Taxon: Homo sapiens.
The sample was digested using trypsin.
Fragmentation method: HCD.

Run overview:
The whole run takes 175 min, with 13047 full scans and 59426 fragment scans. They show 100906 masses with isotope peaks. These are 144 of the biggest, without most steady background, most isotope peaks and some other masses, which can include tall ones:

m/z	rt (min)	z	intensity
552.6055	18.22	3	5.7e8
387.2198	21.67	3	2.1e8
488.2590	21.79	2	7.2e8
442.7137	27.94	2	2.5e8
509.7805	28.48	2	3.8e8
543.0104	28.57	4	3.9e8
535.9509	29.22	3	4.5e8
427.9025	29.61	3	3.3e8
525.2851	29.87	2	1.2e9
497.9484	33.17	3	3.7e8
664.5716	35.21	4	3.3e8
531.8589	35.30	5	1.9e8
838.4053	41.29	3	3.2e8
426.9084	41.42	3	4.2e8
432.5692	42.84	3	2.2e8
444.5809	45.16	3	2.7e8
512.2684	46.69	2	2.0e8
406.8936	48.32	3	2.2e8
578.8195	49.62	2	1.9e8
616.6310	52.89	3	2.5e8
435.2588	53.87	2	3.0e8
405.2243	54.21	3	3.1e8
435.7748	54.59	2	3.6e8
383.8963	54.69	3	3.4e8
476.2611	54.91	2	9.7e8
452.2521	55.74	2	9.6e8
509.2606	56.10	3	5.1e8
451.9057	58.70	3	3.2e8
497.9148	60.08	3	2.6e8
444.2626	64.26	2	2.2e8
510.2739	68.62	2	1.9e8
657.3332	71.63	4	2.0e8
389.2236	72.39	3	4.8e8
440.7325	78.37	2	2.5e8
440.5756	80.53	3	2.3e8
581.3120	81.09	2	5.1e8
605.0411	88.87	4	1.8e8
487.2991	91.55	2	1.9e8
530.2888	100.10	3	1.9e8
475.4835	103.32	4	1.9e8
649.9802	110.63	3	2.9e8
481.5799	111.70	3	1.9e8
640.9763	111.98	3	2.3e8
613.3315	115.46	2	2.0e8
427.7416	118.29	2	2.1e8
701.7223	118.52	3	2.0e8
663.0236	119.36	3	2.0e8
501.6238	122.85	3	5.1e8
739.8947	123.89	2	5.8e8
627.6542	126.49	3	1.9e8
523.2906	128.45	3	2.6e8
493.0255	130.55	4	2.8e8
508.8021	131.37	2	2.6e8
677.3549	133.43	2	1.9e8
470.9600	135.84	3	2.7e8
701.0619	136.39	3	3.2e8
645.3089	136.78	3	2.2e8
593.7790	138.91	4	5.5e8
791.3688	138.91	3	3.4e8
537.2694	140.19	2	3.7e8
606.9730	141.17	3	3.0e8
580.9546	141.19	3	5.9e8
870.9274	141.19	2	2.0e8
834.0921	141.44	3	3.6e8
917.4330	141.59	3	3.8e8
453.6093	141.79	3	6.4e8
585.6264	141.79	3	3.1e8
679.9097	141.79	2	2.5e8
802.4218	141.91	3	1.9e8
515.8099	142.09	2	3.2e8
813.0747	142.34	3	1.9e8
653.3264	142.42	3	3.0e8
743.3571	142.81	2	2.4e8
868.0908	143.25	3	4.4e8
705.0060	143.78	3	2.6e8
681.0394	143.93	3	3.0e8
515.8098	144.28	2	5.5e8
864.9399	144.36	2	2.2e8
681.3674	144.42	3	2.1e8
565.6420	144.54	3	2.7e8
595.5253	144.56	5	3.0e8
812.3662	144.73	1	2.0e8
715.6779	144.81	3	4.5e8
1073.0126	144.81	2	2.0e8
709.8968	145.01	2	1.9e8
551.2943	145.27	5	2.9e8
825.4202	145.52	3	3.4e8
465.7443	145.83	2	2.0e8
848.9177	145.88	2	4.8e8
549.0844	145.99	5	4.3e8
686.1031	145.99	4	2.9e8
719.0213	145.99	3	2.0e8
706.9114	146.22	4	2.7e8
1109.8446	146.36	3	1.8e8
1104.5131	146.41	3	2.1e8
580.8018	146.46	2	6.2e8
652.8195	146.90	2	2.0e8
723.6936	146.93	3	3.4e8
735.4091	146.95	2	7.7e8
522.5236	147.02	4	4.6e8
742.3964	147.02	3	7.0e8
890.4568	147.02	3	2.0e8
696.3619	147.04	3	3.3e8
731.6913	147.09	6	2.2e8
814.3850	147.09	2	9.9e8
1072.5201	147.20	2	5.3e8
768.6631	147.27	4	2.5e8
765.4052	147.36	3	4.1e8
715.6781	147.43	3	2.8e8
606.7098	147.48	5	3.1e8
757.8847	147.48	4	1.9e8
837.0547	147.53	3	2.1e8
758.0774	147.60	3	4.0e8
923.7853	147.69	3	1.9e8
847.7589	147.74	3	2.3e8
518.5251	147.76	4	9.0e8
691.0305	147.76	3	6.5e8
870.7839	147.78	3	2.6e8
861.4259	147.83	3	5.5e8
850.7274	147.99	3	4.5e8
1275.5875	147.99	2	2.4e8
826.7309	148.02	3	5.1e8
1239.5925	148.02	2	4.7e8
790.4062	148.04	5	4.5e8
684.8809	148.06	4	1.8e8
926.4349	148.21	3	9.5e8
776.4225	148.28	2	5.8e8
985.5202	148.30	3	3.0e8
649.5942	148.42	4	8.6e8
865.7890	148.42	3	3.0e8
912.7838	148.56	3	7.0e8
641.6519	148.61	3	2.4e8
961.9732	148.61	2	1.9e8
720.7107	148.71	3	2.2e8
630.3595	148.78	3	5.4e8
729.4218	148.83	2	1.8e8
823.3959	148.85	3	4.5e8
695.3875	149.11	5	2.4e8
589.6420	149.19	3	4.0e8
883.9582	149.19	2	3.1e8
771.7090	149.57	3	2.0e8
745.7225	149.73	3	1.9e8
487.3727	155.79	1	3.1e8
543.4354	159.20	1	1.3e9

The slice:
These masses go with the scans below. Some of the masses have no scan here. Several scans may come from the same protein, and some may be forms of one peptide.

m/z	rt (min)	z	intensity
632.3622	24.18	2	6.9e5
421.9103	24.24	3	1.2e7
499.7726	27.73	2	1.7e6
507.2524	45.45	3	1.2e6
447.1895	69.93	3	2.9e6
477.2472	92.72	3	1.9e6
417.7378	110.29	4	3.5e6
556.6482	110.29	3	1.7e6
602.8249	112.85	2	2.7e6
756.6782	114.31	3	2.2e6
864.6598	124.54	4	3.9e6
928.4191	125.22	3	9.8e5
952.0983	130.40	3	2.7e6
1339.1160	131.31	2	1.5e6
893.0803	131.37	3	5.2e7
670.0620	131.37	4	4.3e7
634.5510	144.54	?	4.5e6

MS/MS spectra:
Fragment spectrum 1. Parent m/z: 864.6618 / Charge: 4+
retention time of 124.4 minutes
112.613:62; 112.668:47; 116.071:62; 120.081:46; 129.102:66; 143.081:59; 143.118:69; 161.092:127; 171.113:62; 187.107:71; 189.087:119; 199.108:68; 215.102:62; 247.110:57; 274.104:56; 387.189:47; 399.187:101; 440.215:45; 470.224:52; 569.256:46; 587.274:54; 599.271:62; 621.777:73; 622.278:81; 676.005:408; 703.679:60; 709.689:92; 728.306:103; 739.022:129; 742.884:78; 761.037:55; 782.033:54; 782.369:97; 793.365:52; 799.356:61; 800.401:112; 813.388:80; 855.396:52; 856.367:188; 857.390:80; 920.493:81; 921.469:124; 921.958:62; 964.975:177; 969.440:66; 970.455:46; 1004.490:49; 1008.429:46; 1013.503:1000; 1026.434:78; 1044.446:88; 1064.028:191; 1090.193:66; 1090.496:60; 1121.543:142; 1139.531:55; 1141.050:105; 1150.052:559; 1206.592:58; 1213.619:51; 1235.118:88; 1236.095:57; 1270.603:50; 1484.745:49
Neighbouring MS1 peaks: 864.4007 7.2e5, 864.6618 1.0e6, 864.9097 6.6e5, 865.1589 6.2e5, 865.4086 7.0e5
Matched peaks: 129.102 [y1-H2O], 143.081 [int. AA], 143.118 [int. GI-CO], 161.092 [a2], 171.113 [int. GI], 187.107 [int. VS], 189.087 [b2], 199.108 [int. TP], 274.104 [int. GDT], 387.189 [b4], 399.187 [int. PTAE], 440.215 [b5-H2O], 470.224 [int. PTAEA], 569.256 [b6-H2O], 587.274 [b6], 599.271 [int. PTAEAE], 676.005 [y19+++], 709.689 [y20+++], 742.884 [y14++], 800.401 [y15++], 920.493 [y8], 921.469 [y17++], 964.975 [y18++], 1004.490 [y19-H2O++], 1013.503 [y19++], 1026.434 [b11-H2O], 1044.446 [b11], 1064.028 [y20++], 1121.543 [y21++], 1139.531 [b12-H2O], 1141.050 [y22-H2O++], 1150.052 [y22++], 1206.592 [y23++]
Matches:
1. STPTAEAEEAGIGDTPSLEDEAAGHVTQARMVSK | 90%
Source protein: a variant or close relative of Microtubule-associated protein tau (MAPT, P10636)

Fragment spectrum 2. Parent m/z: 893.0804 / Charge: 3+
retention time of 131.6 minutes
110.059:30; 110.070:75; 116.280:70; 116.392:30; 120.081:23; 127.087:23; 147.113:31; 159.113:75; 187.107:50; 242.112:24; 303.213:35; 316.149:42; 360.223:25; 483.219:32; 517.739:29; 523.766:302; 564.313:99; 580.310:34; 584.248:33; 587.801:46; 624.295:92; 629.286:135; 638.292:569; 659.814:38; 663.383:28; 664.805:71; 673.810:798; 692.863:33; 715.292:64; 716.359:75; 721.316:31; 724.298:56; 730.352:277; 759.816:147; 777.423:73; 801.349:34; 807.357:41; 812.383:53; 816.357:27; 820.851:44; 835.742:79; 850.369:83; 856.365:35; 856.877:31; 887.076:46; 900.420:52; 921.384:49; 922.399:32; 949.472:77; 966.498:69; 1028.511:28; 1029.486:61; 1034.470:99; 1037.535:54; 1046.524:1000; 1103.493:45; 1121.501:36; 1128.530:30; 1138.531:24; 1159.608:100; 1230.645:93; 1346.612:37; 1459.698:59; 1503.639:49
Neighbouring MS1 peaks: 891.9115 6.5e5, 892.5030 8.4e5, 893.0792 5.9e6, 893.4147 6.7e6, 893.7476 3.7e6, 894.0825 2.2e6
Matched peaks: 110.070 [Imm-H], 120.081 [Imm-F], 147.113 [y1], 303.213 [y2], 587.801 [y11++], 812.383 [y21+++], 820.851 [b13++], 856.365 [b14++], 887.076 [p-H2O+++], 900.420 [b7], 949.472 [y9-NH3], 966.498 [y9], 1037.535 [y10], 1121.501 [b20-H2O++], 1128.530 [b9], 1503.639 [b12]
Matches:
1. (+42.01)-AEPRQEFEVMEDHAGTYGLGDRK | 90%
Source protein: Microtubule-associated protein tau (MAPT, P10636)

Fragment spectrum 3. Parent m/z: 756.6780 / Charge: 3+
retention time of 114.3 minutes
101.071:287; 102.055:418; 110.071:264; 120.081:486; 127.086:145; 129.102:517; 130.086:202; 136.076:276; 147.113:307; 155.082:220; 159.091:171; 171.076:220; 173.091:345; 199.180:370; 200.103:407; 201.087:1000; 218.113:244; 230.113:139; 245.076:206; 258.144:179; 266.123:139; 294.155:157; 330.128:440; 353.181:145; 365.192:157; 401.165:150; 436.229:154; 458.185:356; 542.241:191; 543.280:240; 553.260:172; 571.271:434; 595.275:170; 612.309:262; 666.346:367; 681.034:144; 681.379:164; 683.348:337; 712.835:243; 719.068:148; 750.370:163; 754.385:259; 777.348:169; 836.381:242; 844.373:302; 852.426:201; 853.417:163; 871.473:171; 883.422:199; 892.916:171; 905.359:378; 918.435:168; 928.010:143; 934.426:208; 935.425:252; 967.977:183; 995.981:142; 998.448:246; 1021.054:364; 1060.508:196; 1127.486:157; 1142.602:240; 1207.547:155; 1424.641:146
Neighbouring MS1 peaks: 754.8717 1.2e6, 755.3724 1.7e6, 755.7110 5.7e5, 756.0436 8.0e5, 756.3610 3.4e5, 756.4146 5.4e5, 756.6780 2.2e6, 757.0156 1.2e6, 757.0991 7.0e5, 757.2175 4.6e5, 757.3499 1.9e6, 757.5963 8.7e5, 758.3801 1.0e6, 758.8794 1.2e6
Matched peaks: 101.071 [Imm-Q], 102.055 [Imm-E], 110.071 [Imm-H], 173.091 [a2], 200.103 [y2-H2O], 201.087 [b2], 218.113 [y2], 266.123 [int. AGH], 294.155 [int. GHV], 330.128 [b3], 365.192 [int. AGHV], 401.165 [b4], 458.185 [b5], 542.241 [int. PSLED], 553.260 [b6-H2O], 571.271 [b6], 595.275 [y6-NH3], 612.309 [y6], 683.348 [y7], 712.835 [y14++], 754.385 [y8], 844.373 [b9], 883.422 [y9], 934.426 [y19++], 998.448 [y10], 1127.486 [y11], 1424.641 [y14]
Matches:
1. AEEAGIGDTPSLEDEAAGHVTQA | 99%
Source protein: a variant or close relative of Microtubule-associated protein tau (MAPT, P10636)

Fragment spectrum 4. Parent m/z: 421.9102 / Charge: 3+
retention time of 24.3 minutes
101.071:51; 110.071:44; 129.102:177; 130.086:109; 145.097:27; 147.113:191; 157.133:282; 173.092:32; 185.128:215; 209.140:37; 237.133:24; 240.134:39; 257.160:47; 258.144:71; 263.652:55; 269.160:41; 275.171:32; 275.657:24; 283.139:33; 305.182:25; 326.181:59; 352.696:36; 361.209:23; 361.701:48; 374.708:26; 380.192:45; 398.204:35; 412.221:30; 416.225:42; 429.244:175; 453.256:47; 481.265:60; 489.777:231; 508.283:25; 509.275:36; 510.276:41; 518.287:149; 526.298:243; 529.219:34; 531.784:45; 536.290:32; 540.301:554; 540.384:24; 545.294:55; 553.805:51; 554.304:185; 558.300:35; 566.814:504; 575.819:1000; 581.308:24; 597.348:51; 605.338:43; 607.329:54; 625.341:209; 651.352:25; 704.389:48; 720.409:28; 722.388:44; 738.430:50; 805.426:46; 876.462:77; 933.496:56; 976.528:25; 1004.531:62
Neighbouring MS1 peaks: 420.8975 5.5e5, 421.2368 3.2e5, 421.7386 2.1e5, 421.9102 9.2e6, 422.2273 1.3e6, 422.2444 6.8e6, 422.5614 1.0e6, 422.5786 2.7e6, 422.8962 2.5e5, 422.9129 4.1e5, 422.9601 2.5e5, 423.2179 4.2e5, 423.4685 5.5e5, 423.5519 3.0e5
Matched peaks: 101.071 [Imm-Q], 129.102 [y1-H2O], 130.086 [y1-NH3], 145.097 [int. AT-CO], 147.113 [y1], 157.133 [a2], 173.092 [int. AT], 185.128 [b2], 240.134 [int. AAP], 257.160 [y2-H2O], 258.144 [y2-NH3], 263.652 [y5++], 275.171 [y2], 283.139 [int. PGQ], 380.192 [int. PPGQ], 412.221 [y4-NH3], 429.244 [y4], 453.256 [int. PRGAA], 481.265 [y10-NH3++], 489.777 [y10++], 509.275 [y5-NH3], 526.298 [y5], 531.784 [y11-NH3++], 540.301 [y11++], 566.814 [y12-H2O++], 575.819 [y12++], 720.409 [b8-H2O], 738.430 [b8]
Matches:
1. IATPRGAAPPGQK | 99%
Source protein: Microtubule-associated protein tau (MAPT, P10636)

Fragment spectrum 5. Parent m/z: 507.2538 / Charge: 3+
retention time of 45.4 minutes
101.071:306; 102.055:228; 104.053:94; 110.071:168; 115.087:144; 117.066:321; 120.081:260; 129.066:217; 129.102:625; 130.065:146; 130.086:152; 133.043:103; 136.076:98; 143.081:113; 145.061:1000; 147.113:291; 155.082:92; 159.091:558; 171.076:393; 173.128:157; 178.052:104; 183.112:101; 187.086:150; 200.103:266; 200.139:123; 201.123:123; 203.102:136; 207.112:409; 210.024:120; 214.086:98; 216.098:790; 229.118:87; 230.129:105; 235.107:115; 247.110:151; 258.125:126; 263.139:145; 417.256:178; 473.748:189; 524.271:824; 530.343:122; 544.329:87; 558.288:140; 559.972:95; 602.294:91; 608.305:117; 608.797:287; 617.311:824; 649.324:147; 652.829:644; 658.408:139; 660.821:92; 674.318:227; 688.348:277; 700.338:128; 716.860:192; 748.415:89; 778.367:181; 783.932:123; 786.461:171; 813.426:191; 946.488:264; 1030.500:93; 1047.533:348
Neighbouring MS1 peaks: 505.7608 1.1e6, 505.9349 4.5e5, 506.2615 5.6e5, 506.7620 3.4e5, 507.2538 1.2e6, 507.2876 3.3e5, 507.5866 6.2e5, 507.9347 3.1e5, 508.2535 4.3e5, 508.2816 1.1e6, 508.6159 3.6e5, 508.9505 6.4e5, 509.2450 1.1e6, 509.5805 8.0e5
Matched peaks: 101.071 [Imm-Q], 115.087 [int. AA-CO], 117.066 [a2], 129.066 [int. GA], 129.102 [y1-H2O], 130.086 [y1-NH3], 133.043 [Imm-C(cam)], 143.081 [int. AA], 145.061 [b2], 147.113 [y1], 159.091 [Imm-W], 200.103 [int. GAA], 216.098 [b3], 230.129 [int. AW-CO], 258.125 [int. AW], 417.256 [y3], 473.748 [y7++], 524.271 [y8++], 530.343 [y4], 608.305 [y9-H2O++], 608.797 [y9-NH3++], 617.311 [y9++], 652.829 [y10++], 688.348 [y11++], 716.860 [y12++], 786.461 [y6], 946.488 [y7], 1030.500 [y8-NH3], 1047.533 [y8]
Matches:
1. SGAAWTC(+57.02)QQLRNK | 99%
Source protein: Large ribosomal subunit protein uL29m (MRPL47, Q9HD33)

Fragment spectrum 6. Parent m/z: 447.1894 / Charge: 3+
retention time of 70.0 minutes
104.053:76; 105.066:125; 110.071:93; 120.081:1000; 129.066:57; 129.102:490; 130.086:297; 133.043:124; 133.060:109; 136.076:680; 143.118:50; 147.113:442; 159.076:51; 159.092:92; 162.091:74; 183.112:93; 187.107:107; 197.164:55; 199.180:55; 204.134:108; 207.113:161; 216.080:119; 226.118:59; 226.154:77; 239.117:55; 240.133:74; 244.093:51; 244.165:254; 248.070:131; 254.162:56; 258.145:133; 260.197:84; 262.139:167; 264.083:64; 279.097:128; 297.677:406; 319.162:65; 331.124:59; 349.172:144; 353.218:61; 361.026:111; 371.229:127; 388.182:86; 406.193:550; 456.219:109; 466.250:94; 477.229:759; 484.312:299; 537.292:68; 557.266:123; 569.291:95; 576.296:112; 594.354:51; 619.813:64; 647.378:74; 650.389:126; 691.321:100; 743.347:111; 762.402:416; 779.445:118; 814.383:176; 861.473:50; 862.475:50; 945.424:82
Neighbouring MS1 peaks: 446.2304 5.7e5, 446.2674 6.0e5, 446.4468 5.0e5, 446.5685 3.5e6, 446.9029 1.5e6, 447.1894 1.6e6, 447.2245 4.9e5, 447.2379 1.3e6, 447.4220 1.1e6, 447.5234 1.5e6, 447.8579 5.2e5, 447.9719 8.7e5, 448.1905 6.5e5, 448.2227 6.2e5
Matched peaks: 104.053 [Imm-M], 110.071 [Imm-H], 120.081 [Imm-F], 129.102 [y1-H2O], 130.086 [y1-NH3], 133.043 [Imm-C(cam)], 147.113 [y1], 159.092 [Imm-W], 187.107 [y2-NH3], 204.134 [y2], 207.113 [a2], 319.162 [y3], 456.219 [y4], 557.266 [y5], 743.347 [y6], 814.383 [y7], 945.424 [y8]
Matches:
1. FSC(+57.02)MAWTHDGK | 99%
Source protein: Prolyl endopeptidase (PREP, P48147)
Likely also present: KELLYDVAGSDK (3+), giving 258.145 [b2], 262.139 [y2], 349.172 [y3], 371.229 [b3], 406.193 [y4], 477.229 [y5], 484.312 [b4], 576.296 [y6], 647.378 [b5], 691.321 [y7], 762.402 [b6], 861.473 [b7]

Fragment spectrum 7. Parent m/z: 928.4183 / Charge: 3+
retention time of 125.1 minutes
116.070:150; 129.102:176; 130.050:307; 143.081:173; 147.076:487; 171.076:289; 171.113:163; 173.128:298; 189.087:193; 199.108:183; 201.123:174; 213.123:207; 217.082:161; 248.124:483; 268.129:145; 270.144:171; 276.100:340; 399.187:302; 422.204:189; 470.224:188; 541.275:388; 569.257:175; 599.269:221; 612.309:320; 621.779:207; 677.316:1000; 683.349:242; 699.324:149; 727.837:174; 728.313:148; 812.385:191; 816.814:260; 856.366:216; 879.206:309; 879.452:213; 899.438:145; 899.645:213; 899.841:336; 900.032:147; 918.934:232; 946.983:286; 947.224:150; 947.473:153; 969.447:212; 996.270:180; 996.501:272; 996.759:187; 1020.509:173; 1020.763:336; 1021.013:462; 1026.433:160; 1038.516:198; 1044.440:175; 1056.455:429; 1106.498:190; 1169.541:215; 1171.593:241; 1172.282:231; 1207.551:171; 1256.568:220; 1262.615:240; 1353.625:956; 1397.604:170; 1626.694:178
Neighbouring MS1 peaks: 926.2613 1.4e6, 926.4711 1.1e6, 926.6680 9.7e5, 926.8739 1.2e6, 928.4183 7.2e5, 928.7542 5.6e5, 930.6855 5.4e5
Against scan 1, the neutral mass is about 672.39 Da lighter. Shared peaks include scan 1's b2 and b11. Moved by the same mass, divided by the ion's charge: scan 1's y19++ to 677.316 (y13++ here), y20++ to 727.837 (y14++ here).
Matched peaks: 130.050 [y1-NH3], 143.081 [int. AA], 147.076 [y1], 171.076 [b2-H2O], 171.113 [int. GI], 173.128 [int. SL-CO], 189.087 [b2], 199.108 [int. TP], 201.123 [int. SL], 217.082 [int. DT], 248.124 [y2], 268.129 [b3-H2O], 270.144 [int. PTA], 399.187 [int. PTAE], 470.224 [int. PTAEA], 541.275 [y5], 569.257 [b6-H2O], 599.269 [int. PTAEAE], 612.309 [y6], 677.316 [y13++], 683.349 [y7], 727.837 [y14++], 812.385 [y8], 1026.433 [b11-H2O], 1044.440 [b11], 1056.455 [y10], 1169.541 [y11], 1256.568 [y12], 1353.625 [y13]
Matches:
1. STPTAEAEEAGIGDTPSLEDEAAGHVTQ | 99%
Source protein: a variant or close relative of Microtubule-associated protein tau (MAPT, P10636)

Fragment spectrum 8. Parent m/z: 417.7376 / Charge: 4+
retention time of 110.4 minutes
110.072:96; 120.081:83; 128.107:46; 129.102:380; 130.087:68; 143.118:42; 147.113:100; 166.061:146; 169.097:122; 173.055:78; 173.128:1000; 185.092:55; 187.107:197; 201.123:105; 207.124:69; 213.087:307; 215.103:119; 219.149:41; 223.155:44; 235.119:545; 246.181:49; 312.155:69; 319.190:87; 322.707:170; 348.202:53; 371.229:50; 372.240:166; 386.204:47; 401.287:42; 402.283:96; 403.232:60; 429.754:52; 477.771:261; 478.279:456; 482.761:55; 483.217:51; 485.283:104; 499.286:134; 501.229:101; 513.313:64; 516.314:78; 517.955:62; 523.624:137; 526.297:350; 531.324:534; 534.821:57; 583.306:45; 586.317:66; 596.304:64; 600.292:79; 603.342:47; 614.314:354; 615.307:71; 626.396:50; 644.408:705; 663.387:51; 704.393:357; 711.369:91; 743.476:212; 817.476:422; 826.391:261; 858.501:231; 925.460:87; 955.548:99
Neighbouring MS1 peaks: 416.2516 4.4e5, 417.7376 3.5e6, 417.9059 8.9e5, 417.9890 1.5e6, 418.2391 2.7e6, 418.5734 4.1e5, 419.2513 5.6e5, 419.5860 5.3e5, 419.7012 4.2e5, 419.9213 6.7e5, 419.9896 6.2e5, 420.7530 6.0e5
Matched peaks: 129.102 [y1-H2O], 130.087 [y1-NH3], 147.113 [y1], 187.107 [a2], 215.103 [b2], 246.181 [y2], 312.155 [int. PDV], 319.190 [y8+++], 322.707 [y5++], 371.229 [int. KEL], 372.240 [y6++], 386.204 [int. GAKE], 402.283 [y3], 429.754 [y7++], 478.279 [y8++], 485.283 [y13+++], 513.313 [y4-H2O], 523.624 [y14+++], 531.324 [y4], 534.821 [y9++], 600.292 [b6], 626.396 [y5-H2O], 644.408 [y5], 663.387 [y11++], 743.476 [y6], 858.501 [y7], 925.460 [b9], 955.548 [y8]
Matches:
1. VDGAKELPDVLERVK | 99%
Source protein: Prolyl endopeptidase (PREP, P48147)

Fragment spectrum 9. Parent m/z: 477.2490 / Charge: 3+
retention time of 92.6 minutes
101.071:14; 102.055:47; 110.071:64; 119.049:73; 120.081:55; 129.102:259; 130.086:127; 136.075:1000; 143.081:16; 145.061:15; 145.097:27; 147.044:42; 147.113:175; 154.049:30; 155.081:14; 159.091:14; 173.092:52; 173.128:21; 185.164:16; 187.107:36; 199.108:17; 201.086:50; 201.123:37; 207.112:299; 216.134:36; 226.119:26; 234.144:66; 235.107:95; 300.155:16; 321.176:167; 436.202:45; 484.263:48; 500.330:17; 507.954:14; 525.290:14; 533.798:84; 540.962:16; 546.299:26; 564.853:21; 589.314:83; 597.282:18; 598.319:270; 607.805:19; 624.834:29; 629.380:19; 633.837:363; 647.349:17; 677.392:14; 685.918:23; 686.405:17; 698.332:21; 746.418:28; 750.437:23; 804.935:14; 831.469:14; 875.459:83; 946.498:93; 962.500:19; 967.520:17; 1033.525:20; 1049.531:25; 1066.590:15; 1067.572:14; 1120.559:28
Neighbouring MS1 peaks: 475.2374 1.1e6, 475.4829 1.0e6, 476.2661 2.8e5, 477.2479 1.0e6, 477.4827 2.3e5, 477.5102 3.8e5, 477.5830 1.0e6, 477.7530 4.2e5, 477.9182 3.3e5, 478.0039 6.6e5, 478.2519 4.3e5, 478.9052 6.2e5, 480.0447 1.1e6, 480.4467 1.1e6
Matched peaks: 102.055 [Imm-E], 129.102 [y1-H2O], 130.086 [y1-NH3], 136.075 [Imm-Y], 147.113 [y1], 173.092 [int. AE-CO], 201.086 [int. AE], 207.112 [a2], 216.134 [y2-H2O], 234.144 [y2], 235.107 [b2], 300.155 [int. AEV], 321.176 [y3], 436.202 [y4], 484.263 [y8++], 533.798 [y9++], 589.314 [y10-H2O++], 598.319 [y10++], 624.834 [y11-H2O++], 633.837 [y11++], 698.332 [y6], 967.520 [y8], 1066.590 [y9]
Matches:
1. YAEVLRYVDSSK | 99%
Source protein: Peptidyl-prolyl cis-trans isomerase D (PPID, Q08752)

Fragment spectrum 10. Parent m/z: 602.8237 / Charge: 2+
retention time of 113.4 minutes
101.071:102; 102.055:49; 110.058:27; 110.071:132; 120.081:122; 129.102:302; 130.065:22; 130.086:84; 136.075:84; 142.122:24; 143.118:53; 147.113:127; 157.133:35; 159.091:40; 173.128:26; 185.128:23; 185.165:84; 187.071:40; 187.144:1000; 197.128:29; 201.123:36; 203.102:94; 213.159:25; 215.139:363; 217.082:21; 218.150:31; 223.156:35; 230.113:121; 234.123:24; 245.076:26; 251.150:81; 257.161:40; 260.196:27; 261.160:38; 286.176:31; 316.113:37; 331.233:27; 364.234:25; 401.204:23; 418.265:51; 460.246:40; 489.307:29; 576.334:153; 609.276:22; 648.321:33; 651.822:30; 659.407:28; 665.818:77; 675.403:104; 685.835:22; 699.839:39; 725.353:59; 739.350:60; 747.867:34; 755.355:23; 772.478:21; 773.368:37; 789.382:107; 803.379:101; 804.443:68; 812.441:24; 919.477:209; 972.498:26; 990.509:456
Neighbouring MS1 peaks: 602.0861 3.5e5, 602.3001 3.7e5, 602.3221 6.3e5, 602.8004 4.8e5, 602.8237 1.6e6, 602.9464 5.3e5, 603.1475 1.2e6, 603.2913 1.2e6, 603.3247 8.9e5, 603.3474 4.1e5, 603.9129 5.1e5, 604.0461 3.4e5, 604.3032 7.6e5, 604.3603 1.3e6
Matched peaks: 102.055 [Imm-E], 129.102 [y1-H2O], 130.086 [y1-NH3], 147.113 [y1], 157.133 [int. LA-CO], 185.128 [int. LA], 187.071 [int. AD], 187.144 [a2], 197.128 [b2-H2O], 201.123 [y2-NH3], 215.139 [b2], 217.082 [int. DE-CO], 218.150 [y2], 245.076 [int. DE], 286.176 [b3], 316.113 [int. ADE], 331.233 [y3], 401.204 [b4], 418.265 [y4], 489.307 [y5], 576.334 [y6], 675.403 [y7], 804.443 [y8], 919.477 [y9], 972.498 [y10-H2O], 990.509 [y10]
Matches:
1. TLADEVSASLAK | 99%
Source protein: Microtubule-associated protein tau (MAPT, P10636)

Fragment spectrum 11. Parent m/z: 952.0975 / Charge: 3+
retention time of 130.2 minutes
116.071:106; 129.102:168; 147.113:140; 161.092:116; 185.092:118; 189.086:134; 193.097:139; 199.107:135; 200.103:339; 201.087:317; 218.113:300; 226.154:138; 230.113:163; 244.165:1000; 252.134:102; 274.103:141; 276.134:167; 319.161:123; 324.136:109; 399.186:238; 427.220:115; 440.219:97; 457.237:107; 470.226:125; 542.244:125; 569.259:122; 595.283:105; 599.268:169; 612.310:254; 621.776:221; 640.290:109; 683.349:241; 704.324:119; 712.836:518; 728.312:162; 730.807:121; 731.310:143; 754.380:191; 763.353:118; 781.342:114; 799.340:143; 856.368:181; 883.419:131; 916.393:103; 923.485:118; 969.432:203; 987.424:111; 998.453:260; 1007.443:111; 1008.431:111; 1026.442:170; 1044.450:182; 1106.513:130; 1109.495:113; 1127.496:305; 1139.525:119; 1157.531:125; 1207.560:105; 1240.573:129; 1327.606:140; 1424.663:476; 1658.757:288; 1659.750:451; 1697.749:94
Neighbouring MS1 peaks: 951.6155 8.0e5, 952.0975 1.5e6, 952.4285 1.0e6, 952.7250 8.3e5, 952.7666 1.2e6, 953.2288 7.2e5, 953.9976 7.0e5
Against scan 7, the neutral mass is about 71.04 Da heavier. Recurring here: that scan's b2 and b11. Moved by the same mass: scan 7's y1 to 218.113 (y2 here), y2 to 319.161 (y3 here), y5 to 612.310 (y6 here), y6 to 683.349 (y7 here), y7 to 754.380 (y8 here).
Matched peaks: 161.092 [a2], 185.092 [int. PS], 189.086 [b2], 199.107 [int. TP], 200.103 [y2-H2O], 201.087 [y2-NH3], 218.113 [y2], 230.113 [int. TQ], 274.103 [int. GDT], 319.161 [y3], 399.186 [int. PTAE], 427.220 [int. PSLE], 440.219 [b5-H2O], 470.226 [int. PTAEA], 542.244 [int. PSLED], 569.259 [b6-H2O], 595.283 [y6-NH3], 599.268 [int. PTAEAE], 612.310 [y6], 640.290 [b7-H2O], 683.349 [y7], 704.324 [y14-NH3++], 712.836 [y14++], 754.380 [y8], 763.353 [y15++], 883.419 [y9], 916.393 [b9], 987.424 [b10], 998.453 [y10], 1026.442 [b11-H2O], 1044.450 [b11], 1109.495 [y11-H2O], 1127.496 [y11], 1139.525 [b12-H2O], 1157.531 [b12], 1240.573 [y12], 1327.606 [y13], 1424.663 [y14], 1697.749 [y17]
Matches:
1. STPTAEAEEAGIGDTPSLEDEAAGHVTQA | 99%
Source protein: a variant or close relative of Microtubule-associated protein tau (MAPT, P10636)

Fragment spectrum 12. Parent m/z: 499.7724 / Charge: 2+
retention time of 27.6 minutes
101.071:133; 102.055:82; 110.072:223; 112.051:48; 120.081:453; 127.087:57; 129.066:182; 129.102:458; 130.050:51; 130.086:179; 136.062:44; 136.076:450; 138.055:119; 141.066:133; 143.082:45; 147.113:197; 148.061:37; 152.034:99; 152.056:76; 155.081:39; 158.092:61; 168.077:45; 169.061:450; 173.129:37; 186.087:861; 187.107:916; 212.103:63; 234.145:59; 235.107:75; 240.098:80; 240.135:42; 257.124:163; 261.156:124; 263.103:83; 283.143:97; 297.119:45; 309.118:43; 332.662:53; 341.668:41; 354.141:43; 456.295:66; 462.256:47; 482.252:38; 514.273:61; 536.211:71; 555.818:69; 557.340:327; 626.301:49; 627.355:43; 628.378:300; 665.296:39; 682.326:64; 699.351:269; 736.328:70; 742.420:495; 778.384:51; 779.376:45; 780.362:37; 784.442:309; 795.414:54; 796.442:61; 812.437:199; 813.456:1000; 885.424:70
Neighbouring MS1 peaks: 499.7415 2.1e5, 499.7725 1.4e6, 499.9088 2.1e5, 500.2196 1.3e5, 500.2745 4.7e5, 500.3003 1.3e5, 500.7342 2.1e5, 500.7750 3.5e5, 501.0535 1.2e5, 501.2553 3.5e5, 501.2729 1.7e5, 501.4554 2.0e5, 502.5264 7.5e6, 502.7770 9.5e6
Matched peaks: 101.071 [Imm-Q], 158.092 [a2], 168.077 [b2-H2O], 169.061 [b2-NH3], 186.087 [b2], 187.107 [y2], 240.098 [b3-NH3], 257.124 [b3], 341.668 [b7-NH3++], 354.141 [b4-NH3], 456.295 [y4], 462.256 [y9-H2O++], 557.340 [y5], 628.378 [y6], 682.326 [b7-NH3], 699.351 [b7], 742.420 [y7], 784.442 [a8], 795.414 [b8-NH3], 812.437 [b8], 813.456 [y8]
Matches:
1. GQANATRIPA | 99%
Source protein: Microtubule-associated protein tau (MAPT, P10636)

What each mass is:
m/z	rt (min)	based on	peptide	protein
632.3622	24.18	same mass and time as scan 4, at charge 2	IATPRGAAPPGQK	MAPT
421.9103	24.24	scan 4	IATPRGAAPPGQK	MAPT
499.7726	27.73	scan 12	GQANATRIPA	MAPT
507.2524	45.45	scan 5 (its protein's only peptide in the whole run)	SGAAWTC(+57.02)QQLRNK	MRPL47 (rests on one peptide)
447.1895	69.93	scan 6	FSC(+57.02)MAWTHDGK	PREP
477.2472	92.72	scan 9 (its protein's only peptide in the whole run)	YAEVLRYVDSSK	PPID (rests on one peptide)
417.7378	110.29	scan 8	VDGAKELPDVLERVK	PREP
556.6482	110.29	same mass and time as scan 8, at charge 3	VDGAKELPDVLERVK	PREP
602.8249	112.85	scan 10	TLADEVSASLAK	MAPT
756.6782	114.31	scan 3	AEEAGIGDTPSLEDEAAGHVTQA	a variant or close relative of MAPT
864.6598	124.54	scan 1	STPTAEAEEAGIGDTPSLEDEAAGHVTQARMVSK	a variant or close relative of MAPT
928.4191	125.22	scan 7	STPTAEAEEAGIGDTPSLEDEAAGHVTQ	a variant or close relative of MAPT
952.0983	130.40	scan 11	STPTAEAEEAGIGDTPSLEDEAAGHVTQA	a variant or close relative of MAPT
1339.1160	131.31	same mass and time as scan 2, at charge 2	(+42.01)-AEPRQEFEVMEDHAGTYGLGDRK	MAPT
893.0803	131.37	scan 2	(+42.01)-AEPRQEFEVMEDHAGTYGLGDRK	MAPT
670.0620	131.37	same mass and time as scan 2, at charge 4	(+42.01)-AEPRQEFEVMEDHAGTYGLGDRK	MAPT
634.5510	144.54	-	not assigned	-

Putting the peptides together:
- Scans 1, 2, 3, 4, 7, 10, 11 and 12: 8 peptides of Microtubule-associated protein tau (MAPT, P10636) or of its close relatives.
- Scans 6 and 8: 2 peptides of Prolyl endopeptidase (PREP, P48147). These scans cover residues 158-183 of its 710 residues.